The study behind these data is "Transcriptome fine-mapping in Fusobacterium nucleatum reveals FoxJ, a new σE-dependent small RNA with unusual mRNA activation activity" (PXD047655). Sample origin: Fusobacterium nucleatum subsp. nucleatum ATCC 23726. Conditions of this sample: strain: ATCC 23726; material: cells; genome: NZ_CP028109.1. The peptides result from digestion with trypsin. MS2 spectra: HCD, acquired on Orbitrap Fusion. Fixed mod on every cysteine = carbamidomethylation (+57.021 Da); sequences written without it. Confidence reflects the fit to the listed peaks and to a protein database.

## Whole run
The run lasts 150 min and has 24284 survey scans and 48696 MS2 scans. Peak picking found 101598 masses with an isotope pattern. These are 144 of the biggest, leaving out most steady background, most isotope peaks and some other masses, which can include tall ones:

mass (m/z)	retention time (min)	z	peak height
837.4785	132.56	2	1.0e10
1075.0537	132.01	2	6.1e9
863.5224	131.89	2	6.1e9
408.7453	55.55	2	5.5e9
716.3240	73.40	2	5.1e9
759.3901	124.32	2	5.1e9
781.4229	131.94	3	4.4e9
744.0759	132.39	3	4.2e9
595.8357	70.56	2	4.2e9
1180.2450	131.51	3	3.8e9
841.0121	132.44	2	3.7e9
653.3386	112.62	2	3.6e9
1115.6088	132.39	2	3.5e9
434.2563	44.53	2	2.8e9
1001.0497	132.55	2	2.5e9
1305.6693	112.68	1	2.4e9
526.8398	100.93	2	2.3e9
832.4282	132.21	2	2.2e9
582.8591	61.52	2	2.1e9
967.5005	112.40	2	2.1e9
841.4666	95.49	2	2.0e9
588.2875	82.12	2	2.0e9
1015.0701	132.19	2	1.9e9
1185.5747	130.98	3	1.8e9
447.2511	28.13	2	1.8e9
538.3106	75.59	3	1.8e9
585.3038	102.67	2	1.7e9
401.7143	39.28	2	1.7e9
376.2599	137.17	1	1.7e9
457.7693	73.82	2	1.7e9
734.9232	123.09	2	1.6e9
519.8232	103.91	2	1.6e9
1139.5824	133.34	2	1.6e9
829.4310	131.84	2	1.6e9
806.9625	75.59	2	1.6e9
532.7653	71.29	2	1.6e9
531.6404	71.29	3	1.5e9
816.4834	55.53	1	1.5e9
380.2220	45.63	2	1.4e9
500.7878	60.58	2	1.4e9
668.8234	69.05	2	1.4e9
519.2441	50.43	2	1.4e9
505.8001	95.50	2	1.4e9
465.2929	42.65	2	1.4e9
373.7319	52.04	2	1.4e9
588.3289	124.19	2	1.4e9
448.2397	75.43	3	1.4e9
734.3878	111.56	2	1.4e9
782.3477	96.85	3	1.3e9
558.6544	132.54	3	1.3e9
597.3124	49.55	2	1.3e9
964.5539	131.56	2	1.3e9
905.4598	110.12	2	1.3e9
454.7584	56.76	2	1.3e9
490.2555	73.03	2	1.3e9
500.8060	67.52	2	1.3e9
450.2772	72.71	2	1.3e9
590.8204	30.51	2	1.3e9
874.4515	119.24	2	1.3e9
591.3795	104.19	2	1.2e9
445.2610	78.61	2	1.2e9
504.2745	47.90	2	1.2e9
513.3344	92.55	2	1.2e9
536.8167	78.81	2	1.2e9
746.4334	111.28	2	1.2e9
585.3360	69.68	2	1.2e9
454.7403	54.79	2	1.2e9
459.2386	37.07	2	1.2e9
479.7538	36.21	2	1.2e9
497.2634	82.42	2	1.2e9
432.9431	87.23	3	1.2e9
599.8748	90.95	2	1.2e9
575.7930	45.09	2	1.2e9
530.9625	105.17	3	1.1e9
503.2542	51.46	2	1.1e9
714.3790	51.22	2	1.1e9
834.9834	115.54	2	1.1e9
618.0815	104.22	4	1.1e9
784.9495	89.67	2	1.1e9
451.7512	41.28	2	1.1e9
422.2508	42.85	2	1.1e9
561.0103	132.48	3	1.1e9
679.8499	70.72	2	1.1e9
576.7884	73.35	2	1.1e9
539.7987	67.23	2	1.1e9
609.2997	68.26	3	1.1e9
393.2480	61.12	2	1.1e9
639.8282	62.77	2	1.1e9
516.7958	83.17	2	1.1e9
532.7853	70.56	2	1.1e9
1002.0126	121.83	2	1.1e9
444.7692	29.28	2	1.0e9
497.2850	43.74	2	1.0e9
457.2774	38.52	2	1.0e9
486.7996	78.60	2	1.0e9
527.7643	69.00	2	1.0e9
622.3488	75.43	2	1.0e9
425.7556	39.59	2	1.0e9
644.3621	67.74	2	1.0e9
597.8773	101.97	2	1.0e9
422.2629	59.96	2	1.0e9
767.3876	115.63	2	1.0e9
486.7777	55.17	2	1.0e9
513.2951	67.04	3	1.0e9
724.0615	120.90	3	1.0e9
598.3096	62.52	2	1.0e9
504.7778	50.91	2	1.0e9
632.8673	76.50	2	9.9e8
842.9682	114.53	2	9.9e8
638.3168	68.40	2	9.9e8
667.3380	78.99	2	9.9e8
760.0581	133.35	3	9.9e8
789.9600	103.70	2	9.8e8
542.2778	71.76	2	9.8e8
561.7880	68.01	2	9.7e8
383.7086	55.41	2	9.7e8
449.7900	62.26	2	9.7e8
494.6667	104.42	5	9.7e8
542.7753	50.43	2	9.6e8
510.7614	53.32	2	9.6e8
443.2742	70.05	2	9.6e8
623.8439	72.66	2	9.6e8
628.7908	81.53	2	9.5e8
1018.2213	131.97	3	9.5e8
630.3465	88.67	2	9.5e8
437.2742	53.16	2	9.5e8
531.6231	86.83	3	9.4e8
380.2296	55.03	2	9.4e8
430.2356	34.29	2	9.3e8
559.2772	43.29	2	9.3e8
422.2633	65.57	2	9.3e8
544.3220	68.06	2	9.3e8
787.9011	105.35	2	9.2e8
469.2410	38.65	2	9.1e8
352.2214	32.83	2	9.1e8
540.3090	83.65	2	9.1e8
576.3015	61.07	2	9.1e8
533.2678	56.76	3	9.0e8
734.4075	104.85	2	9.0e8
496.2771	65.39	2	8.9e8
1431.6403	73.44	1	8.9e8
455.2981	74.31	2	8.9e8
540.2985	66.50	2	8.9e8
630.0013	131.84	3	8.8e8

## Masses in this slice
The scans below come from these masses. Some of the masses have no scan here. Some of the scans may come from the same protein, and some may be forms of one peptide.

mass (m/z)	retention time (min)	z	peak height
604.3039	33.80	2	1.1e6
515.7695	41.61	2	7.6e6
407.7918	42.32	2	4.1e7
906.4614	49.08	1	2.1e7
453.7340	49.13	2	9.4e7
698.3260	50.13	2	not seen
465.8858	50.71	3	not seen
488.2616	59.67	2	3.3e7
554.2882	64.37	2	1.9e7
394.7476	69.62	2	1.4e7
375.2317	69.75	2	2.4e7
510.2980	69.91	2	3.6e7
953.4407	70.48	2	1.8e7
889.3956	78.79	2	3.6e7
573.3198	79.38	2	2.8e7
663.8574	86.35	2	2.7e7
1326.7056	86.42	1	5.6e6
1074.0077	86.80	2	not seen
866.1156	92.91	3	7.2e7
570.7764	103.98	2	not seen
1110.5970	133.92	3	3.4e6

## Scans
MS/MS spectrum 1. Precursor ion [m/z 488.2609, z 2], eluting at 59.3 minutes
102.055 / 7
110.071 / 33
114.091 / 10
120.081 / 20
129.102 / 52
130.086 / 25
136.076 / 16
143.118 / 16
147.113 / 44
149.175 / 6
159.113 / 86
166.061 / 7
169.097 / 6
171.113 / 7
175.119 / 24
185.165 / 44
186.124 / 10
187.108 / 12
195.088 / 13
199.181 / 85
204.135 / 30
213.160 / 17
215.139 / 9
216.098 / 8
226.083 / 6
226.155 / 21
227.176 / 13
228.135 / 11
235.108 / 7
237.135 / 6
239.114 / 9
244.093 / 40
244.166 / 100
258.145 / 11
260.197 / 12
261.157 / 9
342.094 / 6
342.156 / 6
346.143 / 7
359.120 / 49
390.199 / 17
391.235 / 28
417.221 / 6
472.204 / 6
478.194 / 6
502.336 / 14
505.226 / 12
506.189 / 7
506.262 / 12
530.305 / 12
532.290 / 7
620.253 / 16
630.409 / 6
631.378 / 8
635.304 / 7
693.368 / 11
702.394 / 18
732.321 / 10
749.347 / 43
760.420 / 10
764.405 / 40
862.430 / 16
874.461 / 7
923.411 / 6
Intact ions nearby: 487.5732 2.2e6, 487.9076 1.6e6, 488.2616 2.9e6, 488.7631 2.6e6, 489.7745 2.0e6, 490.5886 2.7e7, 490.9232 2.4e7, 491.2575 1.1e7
Peak identities: 147.113: y1+ +K; 244.166: y2+ +P; 391.235: y3+ +F; 506.262: y4+ +D; 635.304: y5+ +E; 749.347: y6+ +N; 862.430: y7+ +I; 227.176: b2+ +II; 129.102: y1-H2O+; 130.086: y1-NH3+; 226.155: y2-H2O+; 732.321: y6-NH3+; 199.181: a2+; 359.120: NED internal; 472.204: INED internal; 506.189: NEDF internal; 102.055: Imm-E; 120.081: Imm-F
Sequence: IINEDFPK (very strong)
From: Putative acyl carrier protein (HMPREF0397_0910, D5RCH5)

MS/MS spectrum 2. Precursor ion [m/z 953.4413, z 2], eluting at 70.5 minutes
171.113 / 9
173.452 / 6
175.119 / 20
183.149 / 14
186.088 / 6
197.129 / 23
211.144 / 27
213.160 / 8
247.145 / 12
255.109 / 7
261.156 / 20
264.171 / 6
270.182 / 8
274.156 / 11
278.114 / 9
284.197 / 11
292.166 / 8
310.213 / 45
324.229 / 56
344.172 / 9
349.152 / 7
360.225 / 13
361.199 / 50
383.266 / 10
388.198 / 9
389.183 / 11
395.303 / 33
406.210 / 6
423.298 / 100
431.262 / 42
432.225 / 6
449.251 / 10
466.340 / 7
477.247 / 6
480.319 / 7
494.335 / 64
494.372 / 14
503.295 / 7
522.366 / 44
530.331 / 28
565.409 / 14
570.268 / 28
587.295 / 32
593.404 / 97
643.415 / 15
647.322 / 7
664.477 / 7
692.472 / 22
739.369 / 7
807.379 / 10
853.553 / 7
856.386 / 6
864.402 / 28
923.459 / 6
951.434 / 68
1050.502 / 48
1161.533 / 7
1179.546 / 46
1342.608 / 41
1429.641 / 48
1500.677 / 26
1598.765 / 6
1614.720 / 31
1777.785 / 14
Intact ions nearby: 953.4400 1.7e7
Peak identities: 175.119: y1+ +R; 361.199: y2+ +W; 587.295: y4+ +PE; 807.379: y6+ +GY; 864.402: y7+ +G; 951.434: y8+ +S; 1050.502: y9+ +V; 1179.546: y10+ +E; 1342.608: y11+ +Y; 1429.641: y12+ +S; 1500.677: y13+ +A; 1614.720: y14+ +N; 1777.785: y15+ +Y; 292.166: b2+ +KY; 406.210: b3+ +N; 477.247: b4+ +A; 856.386: b7+ +SYE; 344.172: y2-NH3+; 570.268: y4-NH3+; 1161.533: y10-H2O+; 274.156: b2-H2O+; 388.198: b3-H2O+; 389.183: b3-NH3+; 264.171: a2+; 449.251: a4+; 186.088: NA internal; 278.114: YN internal; 349.152: YNA internal
Sequence: KYNASYEVSGGYPEWR (very strong)
From: Cytosol non-specific dipeptidase (pepD, D5REV5)

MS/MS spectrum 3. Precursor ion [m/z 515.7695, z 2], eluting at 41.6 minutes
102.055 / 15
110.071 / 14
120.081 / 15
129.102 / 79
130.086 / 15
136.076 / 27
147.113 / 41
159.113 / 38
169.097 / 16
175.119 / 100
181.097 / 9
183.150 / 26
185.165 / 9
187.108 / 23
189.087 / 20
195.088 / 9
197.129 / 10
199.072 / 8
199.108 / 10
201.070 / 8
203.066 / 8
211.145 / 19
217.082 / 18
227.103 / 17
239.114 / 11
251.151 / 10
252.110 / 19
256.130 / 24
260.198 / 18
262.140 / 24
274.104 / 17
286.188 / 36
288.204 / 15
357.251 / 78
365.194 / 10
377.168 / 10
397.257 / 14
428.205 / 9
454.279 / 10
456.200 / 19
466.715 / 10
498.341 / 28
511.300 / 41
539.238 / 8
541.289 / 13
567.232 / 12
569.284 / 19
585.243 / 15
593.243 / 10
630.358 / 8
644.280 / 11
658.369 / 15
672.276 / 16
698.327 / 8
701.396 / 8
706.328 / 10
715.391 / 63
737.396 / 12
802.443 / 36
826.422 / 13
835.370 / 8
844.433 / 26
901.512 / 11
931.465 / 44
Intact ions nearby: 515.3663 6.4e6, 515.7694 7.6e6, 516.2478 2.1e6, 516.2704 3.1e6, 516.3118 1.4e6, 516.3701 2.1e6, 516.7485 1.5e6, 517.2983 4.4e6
Peak identities: 147.113: y1+ +K; 260.198: y2+ +I; 397.257: y3+ +H; 454.279: y4+ +G; 511.300: y5+ +G; 658.369: y6+ +F; 715.391: y7+ +G; 844.433: y8+ +E; 931.465: y9+ +S; 187.108: b2+ +VS; 129.102: y1-H2O+; 130.086: y1-NH3+; 826.422: y8-H2O+; 169.097: b2-H2O+; 377.168: b8-H2O++; 159.113: a2+; 252.110: GGH internal; 274.104: SEG internal; 365.194: GGHI internal; 102.055: Imm-E; 110.071: Imm-H; 120.081: Imm-F
Sequence: VSEGFGGHIK (very strong)
From: Putative acyl carrier protein (HMPREF0397_0910, D5RCH5)

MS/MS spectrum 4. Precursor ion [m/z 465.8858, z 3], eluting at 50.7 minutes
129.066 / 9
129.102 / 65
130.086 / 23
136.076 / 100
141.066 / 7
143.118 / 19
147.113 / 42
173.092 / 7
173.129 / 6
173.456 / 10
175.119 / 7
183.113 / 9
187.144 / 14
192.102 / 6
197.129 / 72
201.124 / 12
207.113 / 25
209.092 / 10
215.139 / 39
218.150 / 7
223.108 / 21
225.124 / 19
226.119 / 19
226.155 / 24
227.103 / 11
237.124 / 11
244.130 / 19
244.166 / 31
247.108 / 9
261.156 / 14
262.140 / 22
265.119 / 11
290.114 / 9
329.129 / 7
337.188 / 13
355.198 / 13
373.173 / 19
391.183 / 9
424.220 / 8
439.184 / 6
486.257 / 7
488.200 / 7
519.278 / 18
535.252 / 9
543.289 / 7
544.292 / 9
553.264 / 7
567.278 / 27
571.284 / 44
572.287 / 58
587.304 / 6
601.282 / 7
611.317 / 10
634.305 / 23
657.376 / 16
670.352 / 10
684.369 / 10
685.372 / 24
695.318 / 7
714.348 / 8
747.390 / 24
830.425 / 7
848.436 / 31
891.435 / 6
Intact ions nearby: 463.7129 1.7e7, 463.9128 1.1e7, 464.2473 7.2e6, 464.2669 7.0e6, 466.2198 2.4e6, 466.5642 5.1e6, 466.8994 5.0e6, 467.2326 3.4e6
Peak identities: 147.113: y1+ +K; 261.156: y2+ +N; 424.220: y3+ +Y; 553.264: y4+ +E; 226.155: b2+ +KP; 355.198: b3+ +E; 567.278: b5+ +PD; 714.348: b6+ +F; 129.102: y1-H2O+; 130.086: y1-NH3+; 244.130: y2-NH3+; 535.252: y4-H2O+; 337.188: b3-H2O+; 439.184: PEPD internal; 136.076: Imm-Y
Sequence: KPEPDFEEYNK (very strong)
From: Putative acyl carrier protein (HMPREF0397_0910, D5RCH5)
Looks chimeric with: ELGSYTLDKEDK, charge 3, m/z 466.57; its peaks: 262.140: y2+; 391.183: y3+; 519.278: y4+; 634.305: y5+; 747.390: y6+; 848.436: y7+

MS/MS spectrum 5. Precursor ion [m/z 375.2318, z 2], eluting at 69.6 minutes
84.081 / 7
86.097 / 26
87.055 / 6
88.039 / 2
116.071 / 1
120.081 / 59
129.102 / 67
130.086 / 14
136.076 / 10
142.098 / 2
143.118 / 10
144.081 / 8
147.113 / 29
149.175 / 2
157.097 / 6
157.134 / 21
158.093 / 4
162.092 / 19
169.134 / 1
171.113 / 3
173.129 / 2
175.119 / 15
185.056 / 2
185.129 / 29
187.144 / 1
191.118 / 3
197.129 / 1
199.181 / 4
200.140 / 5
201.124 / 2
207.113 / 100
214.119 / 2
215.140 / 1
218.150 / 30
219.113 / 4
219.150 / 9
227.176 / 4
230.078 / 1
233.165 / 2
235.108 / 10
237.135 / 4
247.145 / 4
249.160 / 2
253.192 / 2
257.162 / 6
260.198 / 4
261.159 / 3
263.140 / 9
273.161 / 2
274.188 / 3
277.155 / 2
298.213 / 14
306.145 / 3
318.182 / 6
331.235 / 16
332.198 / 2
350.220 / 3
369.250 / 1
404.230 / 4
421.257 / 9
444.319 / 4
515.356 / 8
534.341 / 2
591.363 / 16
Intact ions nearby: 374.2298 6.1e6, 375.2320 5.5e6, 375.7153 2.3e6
Peak identities: 147.113: y1+ +K; 218.150: y2+ +A; 331.235: y3+ +L; 444.319: y4+ +I; 515.356: y5+ +A; 235.108: b2+ +SF; 306.145: b3+ +A; 129.102: y1-H2O+; 130.086: y1-NH3+; 200.140: y2-H2O+; 201.124: y2-NH3+; 207.113: a2+; 157.134: AI-CO internal; 185.129: AI internal; 191.118: FA-CO internal; 199.181: IL-CO internal; 219.113: FA internal; 227.176: IL internal; 298.213: AIL internal; 332.198: FAI internal; 369.250: AILA internal; 84.081: Imm-K-NH3; 86.097: Imm-L/I; 120.081: Imm-F
Sequence: SFAILAK (weak); SFAIIAK (weak)
The sequence fits with Ile and with Leu.
From: Putative acyl carrier protein (HMPREF0397_0910, D5RCH5)
Looks chimeric with: GVGIFVR, charge 2, m/z 374.23; its peaks: 157.097: b2+; 175.119: y1+; 214.119: b3+; 274.188: y2+; 421.257: y3+; 534.341: y4+; 591.363: y5+

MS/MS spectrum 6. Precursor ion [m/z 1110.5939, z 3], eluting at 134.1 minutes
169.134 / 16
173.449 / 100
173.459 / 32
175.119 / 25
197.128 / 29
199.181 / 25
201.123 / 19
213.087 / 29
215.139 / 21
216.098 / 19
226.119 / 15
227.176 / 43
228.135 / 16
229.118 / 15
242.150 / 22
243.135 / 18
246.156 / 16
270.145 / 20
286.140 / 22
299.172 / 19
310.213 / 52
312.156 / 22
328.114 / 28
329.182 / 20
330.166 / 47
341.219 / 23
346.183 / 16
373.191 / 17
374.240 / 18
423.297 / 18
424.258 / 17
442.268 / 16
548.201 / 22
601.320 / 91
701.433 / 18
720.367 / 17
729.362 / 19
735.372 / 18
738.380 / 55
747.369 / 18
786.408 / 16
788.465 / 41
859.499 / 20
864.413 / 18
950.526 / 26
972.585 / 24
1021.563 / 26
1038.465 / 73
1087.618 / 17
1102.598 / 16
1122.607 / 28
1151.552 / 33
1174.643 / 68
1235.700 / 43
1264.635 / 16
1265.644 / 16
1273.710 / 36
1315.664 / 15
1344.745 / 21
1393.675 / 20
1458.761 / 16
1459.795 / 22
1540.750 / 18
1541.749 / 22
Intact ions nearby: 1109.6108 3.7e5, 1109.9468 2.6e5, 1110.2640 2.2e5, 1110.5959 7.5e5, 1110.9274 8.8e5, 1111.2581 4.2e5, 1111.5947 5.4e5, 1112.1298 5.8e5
Peak identities: 601.320: y5+; 738.380: y6+ +H; 950.526: y8+ +VI; 1021.563: y9+ +A; 1122.607: y10+ +T; 1235.700: y11+ +L; 201.123: b2+ +IS; 747.369: b7+; 720.367: y6-H2O+; 270.145: b3-H2O+; 729.362: b7-H2O+; 312.156: ISE-H2O internal; 329.182: TNL internal; 330.166: ISE internal; 341.219: NLI internal; 442.268: TNLI internal
Sequence: ISSMTNLISEIVVTEYNSILTAVIHPDLEK (strong)
From: Putative acyl carrier protein (HMPREF0397_0910, D5RCH5)
Looks chimeric with: QLMPQTVILGEMALSGSINAVSDLASTLQIAR, charge 3, m/z 1109.93; its peaks: 175.119: y1+; 242.150: b2+; 246.156: y2+; 373.191: b3+; 701.433: y6+; 788.465: y7+; 859.499: y8+; 972.585: y9+; 1174.643: y11+; 1273.710: y12+; 1344.745: y13+

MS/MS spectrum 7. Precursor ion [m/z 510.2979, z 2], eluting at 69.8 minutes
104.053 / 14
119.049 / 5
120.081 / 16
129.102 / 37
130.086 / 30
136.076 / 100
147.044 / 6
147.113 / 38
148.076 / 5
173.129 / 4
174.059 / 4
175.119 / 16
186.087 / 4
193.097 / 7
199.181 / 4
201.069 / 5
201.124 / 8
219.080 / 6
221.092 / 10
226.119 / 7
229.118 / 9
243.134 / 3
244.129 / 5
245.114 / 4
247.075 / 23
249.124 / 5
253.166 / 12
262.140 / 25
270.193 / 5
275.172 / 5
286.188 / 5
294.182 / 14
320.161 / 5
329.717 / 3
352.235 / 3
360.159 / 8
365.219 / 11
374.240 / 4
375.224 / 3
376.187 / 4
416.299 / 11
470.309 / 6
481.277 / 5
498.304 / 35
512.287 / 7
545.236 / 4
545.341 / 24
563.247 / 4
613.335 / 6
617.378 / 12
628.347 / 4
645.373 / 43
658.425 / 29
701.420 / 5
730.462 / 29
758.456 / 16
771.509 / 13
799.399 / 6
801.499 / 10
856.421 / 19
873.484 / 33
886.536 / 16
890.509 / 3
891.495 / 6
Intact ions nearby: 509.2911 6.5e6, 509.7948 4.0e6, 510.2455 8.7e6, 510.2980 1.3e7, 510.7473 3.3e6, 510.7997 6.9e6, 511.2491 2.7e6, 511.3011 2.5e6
Peak identities: 147.113: y1+ +K; 262.140: y2+ +D; 375.224: y3+ +L; 270.193: b2+ +IR; 498.304: b4+ +VE; 645.373: b5+ +F; 758.456: b6+ +L; 873.484: b7+ +D; 129.102: y1-H2O+; 130.086: y1-NH3+; 244.129: y2-H2O+; 245.114: y2-NH3+; 253.166: b2-NH3+; 352.235: b3-NH3+; 481.277: b4-NH3+; 628.347: b5-NH3+; 470.309: a4+; 617.378: a5+; 730.462: a6+; 376.187: VEF internal; 120.081: Imm-F
Sequence: IRVEFLDK (very strong)
From: Putative acyl carrier protein (HMPREF0397_0910, D5RCH5)
Looks chimeric with: MDILEIKR, charge 2, m/z 509.29; its peaks: 175.119: y1+; 247.075: b2+; 360.159: b3+; 416.299: y3+; 545.341: y4+; 658.425: y5+; 771.509: y6+; 886.536: y7+

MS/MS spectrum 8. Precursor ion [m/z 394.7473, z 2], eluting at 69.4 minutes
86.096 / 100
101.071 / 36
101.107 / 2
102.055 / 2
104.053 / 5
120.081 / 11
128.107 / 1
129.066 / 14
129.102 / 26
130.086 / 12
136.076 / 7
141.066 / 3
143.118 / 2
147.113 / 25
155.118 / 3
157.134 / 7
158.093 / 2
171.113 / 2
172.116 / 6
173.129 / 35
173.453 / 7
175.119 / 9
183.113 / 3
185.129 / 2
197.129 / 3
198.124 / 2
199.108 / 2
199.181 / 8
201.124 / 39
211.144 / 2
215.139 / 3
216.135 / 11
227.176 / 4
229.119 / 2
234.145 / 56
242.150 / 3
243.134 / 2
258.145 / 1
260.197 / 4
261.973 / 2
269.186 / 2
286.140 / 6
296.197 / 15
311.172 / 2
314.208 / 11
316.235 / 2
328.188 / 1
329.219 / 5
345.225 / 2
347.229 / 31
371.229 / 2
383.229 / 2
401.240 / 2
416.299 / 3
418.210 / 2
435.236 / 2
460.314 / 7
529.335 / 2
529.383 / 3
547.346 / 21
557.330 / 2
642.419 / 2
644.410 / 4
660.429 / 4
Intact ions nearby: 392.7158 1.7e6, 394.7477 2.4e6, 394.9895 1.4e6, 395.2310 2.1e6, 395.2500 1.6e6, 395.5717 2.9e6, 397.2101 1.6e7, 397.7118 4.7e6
Peak identities: 147.113: y1+ +K; 234.145: y2+ +S; 347.229: y3+ +L; 460.314: y4+ +I; 547.346: y5+ +S; 660.429: y6+ +L; 129.066: b2+ +GA; 242.150: b3+ +L; 129.102: y1-H2O+; 130.086: y1-NH3+; 216.135: y2-H2O+; 329.219: y3-H2O+; 529.335: y5-H2O+; 642.419: y6-H2O+; 311.172: b4-H2O+; 101.071: a2+; 157.134: AL-CO internal; 173.129: LS-CO internal; 183.113: LS-H2O internal; 185.129: AL internal; 199.181: IL-CO internal; 201.124: LS internal; 227.176: IL internal; 296.197: LSI-H2O internal; 314.208: LSI internal; 401.240: SILS internal; 86.096: Imm-L/I; 101.107: Imm-K
Sequence: GALSILSK (very strong)
From: Putative acyl carrier protein (HMPREF0397_0910, D5RCH5)

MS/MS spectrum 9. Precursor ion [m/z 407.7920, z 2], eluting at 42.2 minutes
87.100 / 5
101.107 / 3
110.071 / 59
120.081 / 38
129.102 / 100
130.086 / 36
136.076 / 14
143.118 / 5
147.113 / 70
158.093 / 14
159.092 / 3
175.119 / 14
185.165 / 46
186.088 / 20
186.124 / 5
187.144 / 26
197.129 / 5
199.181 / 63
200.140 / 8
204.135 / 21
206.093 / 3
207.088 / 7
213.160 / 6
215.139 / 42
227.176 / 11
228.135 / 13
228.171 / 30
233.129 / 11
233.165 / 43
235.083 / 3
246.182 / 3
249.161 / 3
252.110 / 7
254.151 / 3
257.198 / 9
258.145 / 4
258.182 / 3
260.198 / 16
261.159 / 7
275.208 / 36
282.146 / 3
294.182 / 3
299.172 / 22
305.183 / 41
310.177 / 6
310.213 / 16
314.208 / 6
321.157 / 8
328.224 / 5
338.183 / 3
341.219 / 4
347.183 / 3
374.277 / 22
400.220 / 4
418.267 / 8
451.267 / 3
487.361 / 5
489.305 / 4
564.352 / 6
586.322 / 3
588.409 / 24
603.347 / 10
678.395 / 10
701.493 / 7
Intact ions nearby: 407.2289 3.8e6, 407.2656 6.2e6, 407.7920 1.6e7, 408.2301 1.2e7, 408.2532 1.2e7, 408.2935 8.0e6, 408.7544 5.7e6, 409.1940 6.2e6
Peak identities: 147.113: y1+ +K; 275.208: y2+ +K; 374.277: y3+ +V; 487.361: y4+ +I; 588.409: y5+ +T; 701.493: y6+ +I; 227.176: b2+ +II; 328.224: b3+ +T; 129.102: y1-H2O+; 130.086: y1-NH3+; 257.198: y2-H2O+; 258.182: y2-NH3+; 310.213: b3-H2O+; 199.181: a2+; 314.208: TIV internal; 101.107: Imm-K
Sequence: IITIVKK (weak); ILTLVKK (weak)
The sequence fits with Ile and with Leu.
From: Cytosol non-specific dipeptidase (pepD, D5REV5)
Looks chimeric with: VINAITGK, charge 2, m/z 408.25; its peaks: 204.135: y2+; 213.160: b2+; 305.183: y3+; 418.267: y4+; 489.305: y5+; 603.347: y6+

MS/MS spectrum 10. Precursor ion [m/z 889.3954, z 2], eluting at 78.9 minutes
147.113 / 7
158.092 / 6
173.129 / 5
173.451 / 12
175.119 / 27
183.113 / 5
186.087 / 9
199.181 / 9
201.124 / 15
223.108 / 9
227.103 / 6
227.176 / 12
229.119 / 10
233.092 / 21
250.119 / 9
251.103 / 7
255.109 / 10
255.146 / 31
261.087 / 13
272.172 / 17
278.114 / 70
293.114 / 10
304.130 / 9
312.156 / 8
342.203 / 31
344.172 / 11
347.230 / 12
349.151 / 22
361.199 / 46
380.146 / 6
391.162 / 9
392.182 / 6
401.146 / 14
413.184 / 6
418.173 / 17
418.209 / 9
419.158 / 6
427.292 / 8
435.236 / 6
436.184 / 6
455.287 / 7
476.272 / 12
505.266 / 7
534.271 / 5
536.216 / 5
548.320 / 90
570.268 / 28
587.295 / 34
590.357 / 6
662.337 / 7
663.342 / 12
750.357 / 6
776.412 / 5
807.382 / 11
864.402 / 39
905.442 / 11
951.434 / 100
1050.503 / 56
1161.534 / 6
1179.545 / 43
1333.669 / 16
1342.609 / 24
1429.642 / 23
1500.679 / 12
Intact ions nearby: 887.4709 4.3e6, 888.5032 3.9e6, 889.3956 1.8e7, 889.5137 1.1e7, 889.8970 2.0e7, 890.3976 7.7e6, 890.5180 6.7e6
Compared with scan 2, this peptide measures about 128.09 Da lighter. Recurring here: scan 2's y6+, y7+, y8+, y9+, y10+, y11+, y12+ and y13+. Moved by the same mass: scan 2's b3+ to 278.114 (b2+ here), b4+ to 349.151 (b3+ here).
Peak identities: 175.119: y1+ +R; 361.199: y2+ +W; 587.295: y4+ +PE; 750.357: y5+ +Y; 807.382: y6+ +G; 864.402: y7+ +G; 951.434: y8+ +S; 1050.503: y9+ +V; 1179.545: y10+ +E; 1342.609: y11+ +Y; 1429.642: y12+ +S; 1500.679: y13+ +A; 278.114: b2+ +YN; 349.151: b3+ +A; 436.184: b4+ +S; 158.092: y1-NH3+; 344.172: y2-NH3+; 570.268: y4-NH3+; 1161.534: y10-H2O+; 261.087: b2-NH3+; 418.173: b4-H2O+; 419.158: b4-NH3+; 250.119: a2+; 186.087: NA internal; 201.124: EV-CO internal; 223.108: SY-CO internal; 227.103: PE internal; 229.119: EV internal; 233.092: SY-H2O internal; 251.103: SY internal; 293.114: YE internal; 380.146: SYE internal; 392.182: YEV internal; 413.184: PEW internal
Sequence: YNASYEVSGGYPEWR (very strong)
From: Cytosol non-specific dipeptidase (pepD, D5REV5)

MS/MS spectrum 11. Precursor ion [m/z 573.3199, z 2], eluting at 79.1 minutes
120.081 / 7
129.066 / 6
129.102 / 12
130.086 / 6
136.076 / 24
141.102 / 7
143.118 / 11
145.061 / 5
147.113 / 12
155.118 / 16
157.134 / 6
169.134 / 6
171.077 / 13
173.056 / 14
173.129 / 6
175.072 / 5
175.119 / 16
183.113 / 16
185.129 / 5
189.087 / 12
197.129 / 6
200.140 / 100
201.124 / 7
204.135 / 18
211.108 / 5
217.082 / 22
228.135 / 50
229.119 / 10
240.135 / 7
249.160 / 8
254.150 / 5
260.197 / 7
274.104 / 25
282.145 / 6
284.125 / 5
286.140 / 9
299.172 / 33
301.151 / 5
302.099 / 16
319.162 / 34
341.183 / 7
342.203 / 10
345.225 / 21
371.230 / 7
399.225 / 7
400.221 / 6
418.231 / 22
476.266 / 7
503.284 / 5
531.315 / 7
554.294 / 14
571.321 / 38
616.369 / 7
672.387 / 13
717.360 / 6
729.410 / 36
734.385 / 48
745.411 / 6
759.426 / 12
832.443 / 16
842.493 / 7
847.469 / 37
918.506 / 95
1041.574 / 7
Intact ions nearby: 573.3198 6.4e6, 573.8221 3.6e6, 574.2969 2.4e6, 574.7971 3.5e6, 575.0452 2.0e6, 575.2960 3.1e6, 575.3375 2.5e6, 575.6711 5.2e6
Peak identities: 175.119: y1+ +R; 345.225: y3+ +GL; 571.321: y5+ +PE; 734.385: y6+ +Y; 847.469: y7+ +I; 918.506: y8+ +A; 228.135: b2+ +NI; 299.172: b3+ +A; 554.294: y5-NH3+; 717.360: y6-NH3+; 211.108: b2-NH3+; 282.145: b3-NH3+; 200.140: a2+; 157.134: IA-CO internal; 185.129: IA internal; 284.125: PEG internal; 136.076: Imm-Y
Sequence: NIAIYPEGLR (very strong)
From: Putative acyl carrier protein (HMPREF0397_0910, D5RCH5)

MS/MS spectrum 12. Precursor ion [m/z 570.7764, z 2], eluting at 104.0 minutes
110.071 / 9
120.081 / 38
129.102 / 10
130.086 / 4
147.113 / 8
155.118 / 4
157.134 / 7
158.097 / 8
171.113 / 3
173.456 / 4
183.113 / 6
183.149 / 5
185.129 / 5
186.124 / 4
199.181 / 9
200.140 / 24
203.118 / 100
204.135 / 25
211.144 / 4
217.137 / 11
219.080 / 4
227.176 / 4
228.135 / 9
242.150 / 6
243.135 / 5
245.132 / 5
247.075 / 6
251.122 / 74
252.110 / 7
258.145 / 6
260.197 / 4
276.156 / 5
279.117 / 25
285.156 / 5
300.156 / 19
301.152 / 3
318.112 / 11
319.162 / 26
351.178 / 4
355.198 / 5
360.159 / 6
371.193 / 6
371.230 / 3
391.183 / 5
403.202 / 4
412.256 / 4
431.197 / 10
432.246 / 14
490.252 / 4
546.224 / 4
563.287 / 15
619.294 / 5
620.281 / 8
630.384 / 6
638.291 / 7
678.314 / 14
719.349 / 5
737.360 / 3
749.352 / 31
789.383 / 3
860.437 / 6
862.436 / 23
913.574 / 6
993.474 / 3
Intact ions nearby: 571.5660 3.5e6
Peak identities: 147.113: y1+ +K; 204.135: y2+ +G; 319.162: y3+ +D; 432.246: y4+ +L; 563.287: y5+ +M; 678.314: y6+ +D; 749.352: y7+ +A; 862.436: y8+ +I; 993.474: y9+ +M; 279.117: b2+ +FM; 129.102: y1-H2O+; 130.086: y1-NH3+; 186.124: y2-H2O+; 301.152: y3-H2O+; 251.122: a2+; 157.134: IA-CO internal; 185.129: IA internal; 217.137: MI-CO internal; 219.080: DM-CO internal; 245.132: MI internal; 247.075: DM internal; 300.156: IAD internal; 318.112: ADM internal; 360.159: DML internal; 431.197: MIAD internal; 120.081: Imm-F
Sequence: FMIADMLDGK (very strong)
From: Putative acyl carrier protein (HMPREF0397_0910, D5RCH5)

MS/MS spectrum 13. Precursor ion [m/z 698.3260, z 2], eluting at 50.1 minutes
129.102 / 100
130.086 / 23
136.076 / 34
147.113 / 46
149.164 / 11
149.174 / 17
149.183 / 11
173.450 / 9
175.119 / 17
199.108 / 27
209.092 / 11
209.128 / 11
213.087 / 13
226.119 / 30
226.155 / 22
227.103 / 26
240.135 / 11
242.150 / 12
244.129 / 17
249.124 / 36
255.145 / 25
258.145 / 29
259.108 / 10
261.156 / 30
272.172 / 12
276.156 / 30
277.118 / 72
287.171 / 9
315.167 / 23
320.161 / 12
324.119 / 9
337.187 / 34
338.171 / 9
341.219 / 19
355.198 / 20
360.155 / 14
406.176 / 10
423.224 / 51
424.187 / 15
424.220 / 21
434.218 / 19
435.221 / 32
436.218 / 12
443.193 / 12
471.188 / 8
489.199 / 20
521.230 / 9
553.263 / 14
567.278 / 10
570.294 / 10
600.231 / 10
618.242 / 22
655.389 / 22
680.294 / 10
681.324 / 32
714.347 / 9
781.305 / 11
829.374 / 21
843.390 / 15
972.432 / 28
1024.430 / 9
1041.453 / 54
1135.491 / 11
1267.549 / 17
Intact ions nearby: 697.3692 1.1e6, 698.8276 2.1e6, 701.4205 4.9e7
Same neutral mass as scan 4, at another charge. The peaks in common include that scan's b2+, b3+, b5+, b6+, y1+, y2+, y3+ and y4+.
Peak identities: 147.113: y1+ +K; 261.156: y2+ +N; 424.220: y3+ +Y; 553.263: y4+ +E; 829.374: y6+ +FE; 1041.453: y8+ +PD; 521.230: y8++; 1267.549: y10+ +PE; 226.155: b2+ +KP; 355.198: b3+ +E; 567.278: b5+ +PD; 714.347: b6+ +F; 843.390: b7+ +E; 972.432: b8+ +E; 1135.491: b9+ +Y; 129.102: y1-H2O+; 130.086: y1-NH3+; 244.129: y2-NH3+; 1024.430: y8-NH3+; 209.128: b2-NH3+; 337.187: b3-H2O+; 338.171: b3-NH3+; 435.221: b4-NH3+; 360.155: PDF internal; 489.199: EPDF internal; 618.242: PDFEE internal; 781.305: PDFEEY internal; 136.076: Imm-Y
Sequence: KPEPDFEEYNK (very strong)
From: Putative acyl carrier protein (HMPREF0397_0910, D5RCH5)

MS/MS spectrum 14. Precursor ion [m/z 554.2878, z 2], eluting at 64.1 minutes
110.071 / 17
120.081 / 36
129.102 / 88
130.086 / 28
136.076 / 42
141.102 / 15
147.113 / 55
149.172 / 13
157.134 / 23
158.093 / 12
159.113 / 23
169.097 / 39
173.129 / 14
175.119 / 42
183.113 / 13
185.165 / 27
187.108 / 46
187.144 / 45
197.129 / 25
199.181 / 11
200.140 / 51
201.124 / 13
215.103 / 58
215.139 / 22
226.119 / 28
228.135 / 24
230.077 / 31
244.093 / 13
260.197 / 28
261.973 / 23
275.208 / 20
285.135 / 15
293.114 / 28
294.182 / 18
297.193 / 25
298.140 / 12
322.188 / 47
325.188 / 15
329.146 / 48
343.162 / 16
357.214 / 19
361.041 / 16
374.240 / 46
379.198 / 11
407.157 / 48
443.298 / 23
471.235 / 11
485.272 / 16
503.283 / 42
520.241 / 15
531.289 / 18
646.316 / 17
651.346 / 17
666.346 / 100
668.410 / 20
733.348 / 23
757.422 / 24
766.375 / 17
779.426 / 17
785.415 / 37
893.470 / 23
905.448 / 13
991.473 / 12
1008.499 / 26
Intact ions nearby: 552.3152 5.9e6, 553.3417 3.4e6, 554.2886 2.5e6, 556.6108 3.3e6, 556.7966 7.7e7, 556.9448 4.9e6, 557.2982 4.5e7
Peak identities: 147.113: y1+ +K; 260.197: y2+ +L; 374.240: y3+ +N; 503.283: y4+ +E; 666.346: y5+ +Y; 779.426: y6+ +I; 893.470: y7+ +N; 1008.499: y8+ +D; 215.103: b2+ +VD; 329.146: b3+ +N; 129.102: y1-H2O+; 130.086: y1-NH3+; 357.214: y3-NH3+; 485.272: y4-H2O+; 991.473: y8-NH3+; 187.108: a2+; 343.162: DNI internal; 407.157: YEN internal; 520.241: NIYE internal; 136.076: Imm-Y
Sequence: VDNIYENLK (very strong)
From: Putative acyl carrier protein (HMPREF0397_0910, D5RCH5)

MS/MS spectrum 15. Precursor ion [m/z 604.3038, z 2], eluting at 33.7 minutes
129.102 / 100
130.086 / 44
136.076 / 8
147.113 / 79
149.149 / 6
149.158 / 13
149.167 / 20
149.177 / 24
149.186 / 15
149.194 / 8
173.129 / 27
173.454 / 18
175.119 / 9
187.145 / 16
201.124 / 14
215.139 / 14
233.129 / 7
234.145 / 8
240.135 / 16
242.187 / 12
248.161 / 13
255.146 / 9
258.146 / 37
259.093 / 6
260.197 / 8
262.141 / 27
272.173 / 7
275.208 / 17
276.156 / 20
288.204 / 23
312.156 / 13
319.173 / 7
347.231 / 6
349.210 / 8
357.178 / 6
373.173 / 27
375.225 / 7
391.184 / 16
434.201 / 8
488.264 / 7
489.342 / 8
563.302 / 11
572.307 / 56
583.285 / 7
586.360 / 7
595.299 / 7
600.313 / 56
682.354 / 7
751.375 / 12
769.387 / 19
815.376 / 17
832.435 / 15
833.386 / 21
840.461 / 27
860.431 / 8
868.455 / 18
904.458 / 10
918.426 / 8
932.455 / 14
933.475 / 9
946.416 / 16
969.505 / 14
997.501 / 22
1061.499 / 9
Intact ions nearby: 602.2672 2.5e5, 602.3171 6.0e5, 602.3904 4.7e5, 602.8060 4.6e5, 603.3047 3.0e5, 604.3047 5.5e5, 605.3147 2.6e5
Peak identities: 147.113: y1+ +K; 276.156: y2+ +E; 375.225: y3+ +V; 833.386: b7+; 932.455: b8+ +V; 1061.499: b9+ +E; 129.102: y1-H2O+; 130.086: y1-NH3+; 258.146: y2-H2O+; 682.354: b6-CH4SO+; 769.387: b7-CH4SO+; 815.376: b7-H2O+; 868.455: b8-CH4SO+; 997.501: b9-CH4SO+; 904.458: a8+; 572.307: parent-CH4SO++; 595.299: parent-H2O++
Sequence: ERM[Oxidation]EIASVEK (strong)
From: Cytosol non-specific dipeptidase (pepD, D5REV5)

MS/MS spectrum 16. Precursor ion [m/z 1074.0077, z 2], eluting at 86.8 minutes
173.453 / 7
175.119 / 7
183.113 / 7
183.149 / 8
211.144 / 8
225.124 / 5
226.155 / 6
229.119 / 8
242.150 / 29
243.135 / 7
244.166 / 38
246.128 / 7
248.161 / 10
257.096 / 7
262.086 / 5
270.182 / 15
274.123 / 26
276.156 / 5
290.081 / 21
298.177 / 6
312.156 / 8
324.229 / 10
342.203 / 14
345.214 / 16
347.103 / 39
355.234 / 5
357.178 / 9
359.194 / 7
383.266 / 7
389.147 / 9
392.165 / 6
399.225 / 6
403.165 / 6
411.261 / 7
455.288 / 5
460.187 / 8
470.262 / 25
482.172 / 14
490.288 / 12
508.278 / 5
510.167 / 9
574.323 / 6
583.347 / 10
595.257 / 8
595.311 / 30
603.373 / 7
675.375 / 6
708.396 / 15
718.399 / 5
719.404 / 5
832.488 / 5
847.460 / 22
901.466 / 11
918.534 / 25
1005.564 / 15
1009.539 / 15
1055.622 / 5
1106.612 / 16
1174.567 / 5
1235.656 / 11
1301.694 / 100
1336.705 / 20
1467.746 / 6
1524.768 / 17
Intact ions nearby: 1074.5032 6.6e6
Peak identities: 244.166: y2+ +PK; 345.214: y3+ +T; 508.278: y4+ +Y; 595.311: y5+ +S; 708.396: y6+ +I; 918.534: y8+ +PI; 1005.564: y9+ +S; 1106.612: y10+ +T; 1235.656: y11+ +E; 1336.705: y12+ +T; 1467.746: y13+ +M; 1524.768: y14+ +G; 274.123: b2+ +IC; 403.165: b3+ +E; 460.187: b4+ +G; 226.155: y2-H2O+; 246.128: a2+; 298.177: SPI internal; 324.229: PII internal; 347.103: CEG internal; 399.225: TSPI internal; 411.261: SPII internal; 510.167: CEGY internal; 574.323: PIISY internal; 675.375: PIISYT internal
Sequence: ICEGYGMTETSPIISYTPK (very strong)
From: Putative acyl carrier protein (HMPREF0397_0910, D5RCH5)

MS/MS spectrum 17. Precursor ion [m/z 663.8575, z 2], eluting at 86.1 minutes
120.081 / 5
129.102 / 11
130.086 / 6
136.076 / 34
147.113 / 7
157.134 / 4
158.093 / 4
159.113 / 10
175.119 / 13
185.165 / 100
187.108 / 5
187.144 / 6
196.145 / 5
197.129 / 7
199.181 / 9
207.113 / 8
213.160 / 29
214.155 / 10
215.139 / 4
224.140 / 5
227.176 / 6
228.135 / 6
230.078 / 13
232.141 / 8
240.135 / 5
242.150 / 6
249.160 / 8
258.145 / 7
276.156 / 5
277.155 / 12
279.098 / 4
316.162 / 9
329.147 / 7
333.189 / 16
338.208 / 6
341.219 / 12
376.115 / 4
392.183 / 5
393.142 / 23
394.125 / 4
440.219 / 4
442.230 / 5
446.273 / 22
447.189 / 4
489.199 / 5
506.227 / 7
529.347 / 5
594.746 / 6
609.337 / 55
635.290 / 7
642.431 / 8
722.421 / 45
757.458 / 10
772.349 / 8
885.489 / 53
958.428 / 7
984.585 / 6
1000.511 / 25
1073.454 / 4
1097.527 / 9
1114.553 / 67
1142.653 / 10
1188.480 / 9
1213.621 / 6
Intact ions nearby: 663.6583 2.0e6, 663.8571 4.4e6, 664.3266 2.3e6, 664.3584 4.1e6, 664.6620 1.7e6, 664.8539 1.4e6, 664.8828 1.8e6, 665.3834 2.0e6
Peak identities: 175.119: y1+ +R; 232.141: y2+ +G; 333.189: y3+ +T; 446.273: y4+ +I; 609.337: y5+ +Y; 722.421: y6+ +L; 885.489: y7+ +Y; 1000.511: y8+ +D; 1114.553: y9+ +N; 1213.621: y10+ +V; 213.160: b2+ +LV; 442.230: b4+ +ND; 158.093: y1-NH3+; 316.162: y3-NH3+; 1097.527: y9-NH3+; 185.165: a2+; 187.144: IT-CO internal; 197.129: IT-H2O internal; 215.139: IT internal; 230.078: ND internal; 249.160: YL-CO internal; 277.155: YL internal; 279.098: DY internal; 329.147: VND internal; 392.183: DYL internal; 393.142: NDY internal; 440.219: YLY internal; 506.227: NDYL internal; 136.076: Imm-Y
Sequence: LVNDYLYITGR (very strong)
From: Putative acyl carrier protein (HMPREF0397_0910, D5RCH5)

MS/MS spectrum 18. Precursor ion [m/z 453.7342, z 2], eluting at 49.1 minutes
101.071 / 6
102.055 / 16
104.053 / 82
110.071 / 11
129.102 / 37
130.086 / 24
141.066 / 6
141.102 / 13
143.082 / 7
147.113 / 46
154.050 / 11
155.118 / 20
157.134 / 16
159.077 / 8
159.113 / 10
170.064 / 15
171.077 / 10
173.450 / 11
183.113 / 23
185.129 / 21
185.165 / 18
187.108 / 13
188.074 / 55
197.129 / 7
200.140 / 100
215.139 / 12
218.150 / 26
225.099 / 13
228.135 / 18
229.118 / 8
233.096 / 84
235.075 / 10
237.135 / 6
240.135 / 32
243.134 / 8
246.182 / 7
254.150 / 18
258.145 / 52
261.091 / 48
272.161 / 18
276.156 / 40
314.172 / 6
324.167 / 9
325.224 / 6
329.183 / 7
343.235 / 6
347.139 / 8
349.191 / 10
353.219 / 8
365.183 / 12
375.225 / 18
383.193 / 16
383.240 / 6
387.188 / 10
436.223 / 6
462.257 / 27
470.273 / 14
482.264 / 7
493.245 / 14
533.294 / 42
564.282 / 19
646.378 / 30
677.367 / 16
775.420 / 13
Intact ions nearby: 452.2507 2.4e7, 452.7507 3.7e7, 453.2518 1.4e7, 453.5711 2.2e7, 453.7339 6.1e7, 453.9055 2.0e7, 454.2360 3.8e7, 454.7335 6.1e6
Against scan 15, this peptide measures about 301.14 Da lighter. The peaks in common include that scan's y1+, y2+ and y3+.
Peak identities: 147.113: y1+ +K; 276.156: y2+ +E; 375.225: y3+ +V; 462.257: y4+ +S; 533.294: y5+ +A; 646.378: y6+ +I; 775.420: y7+ +E; 261.091: b2+ +ME; 129.102: y1-H2O+; 130.086: y1-NH3+; 258.145: y2-H2O+; 233.096: a2+; 254.150: IAS-H2O internal; 272.161: IAS internal; 314.172: EIA internal; 387.188: ASVE internal; 102.055: Imm-E; 104.053: Imm-M
Sequence: MEIASVEK (very strong)
From: Cytosol non-specific dipeptidase (pepD, D5REV5)

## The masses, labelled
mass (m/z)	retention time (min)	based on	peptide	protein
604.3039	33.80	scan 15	ERM[Oxidation]EIASVEK	pepD
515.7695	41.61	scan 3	VSEGFGGHIK	Putative acyl carrier protein (D5RCH5)
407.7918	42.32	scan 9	IITIVKK (I or L uncertain)	pepD
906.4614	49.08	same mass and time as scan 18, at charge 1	MEIASVEK	pepD
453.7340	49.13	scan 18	MEIASVEK	pepD
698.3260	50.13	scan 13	KPEPDFEEYNK	Putative acyl carrier protein (D5RCH5)
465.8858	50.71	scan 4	KPEPDFEEYNK	Putative acyl carrier protein (D5RCH5)
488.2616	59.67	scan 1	IINEDFPK	Putative acyl carrier protein (D5RCH5)
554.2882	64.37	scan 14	VDNIYENLK	Putative acyl carrier protein (D5RCH5)
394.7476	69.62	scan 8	GALSILSK	Putative acyl carrier protein (D5RCH5)
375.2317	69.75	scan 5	SFAILAK (I or L uncertain)	Putative acyl carrier protein (D5RCH5)
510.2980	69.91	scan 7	IRVEFLDK	Putative acyl carrier protein (D5RCH5)
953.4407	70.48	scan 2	KYNASYEVSGGYPEWR	pepD
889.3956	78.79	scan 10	YNASYEVSGGYPEWR	pepD
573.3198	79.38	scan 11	NIAIYPEGLR	Putative acyl carrier protein (D5RCH5)
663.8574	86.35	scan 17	LVNDYLYITGR	Putative acyl carrier protein (D5RCH5)
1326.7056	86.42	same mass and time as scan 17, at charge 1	LVNDYLYITGR	Putative acyl carrier protein (D5RCH5)
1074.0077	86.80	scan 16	ICEGYGMTETSPIISYTPK	Putative acyl carrier protein (D5RCH5)
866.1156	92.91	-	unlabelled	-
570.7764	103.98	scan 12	FMIADMLDGK	Putative acyl carrier protein (D5RCH5)
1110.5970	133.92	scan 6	ISSMTNLISEIVVTEYNSILTAVIHPDLEK	Putative acyl carrier protein (D5RCH5)

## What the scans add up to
- Scans 1, 3, 4, 5, 6, 7, 8, 11, 12, 13, 14, 16 and 17: 12 peptides of Putative acyl carrier protein (HMPREF0397_0910, D5RCH5). These scans cover residues 103-110, 283-292, 316-334, 395-405, 427-456, 462-470, 492-499, 508-517, 524-534, 735-744, 756-762 and 792-799 of its 828 residues.
- Scans 2, 9, 10, 15 and 18: 5 peptides of Cytosol non-specific dipeptidase (pepD, D5REV5). These scans cover residues 382-403 and 464-473 of its 486 residues.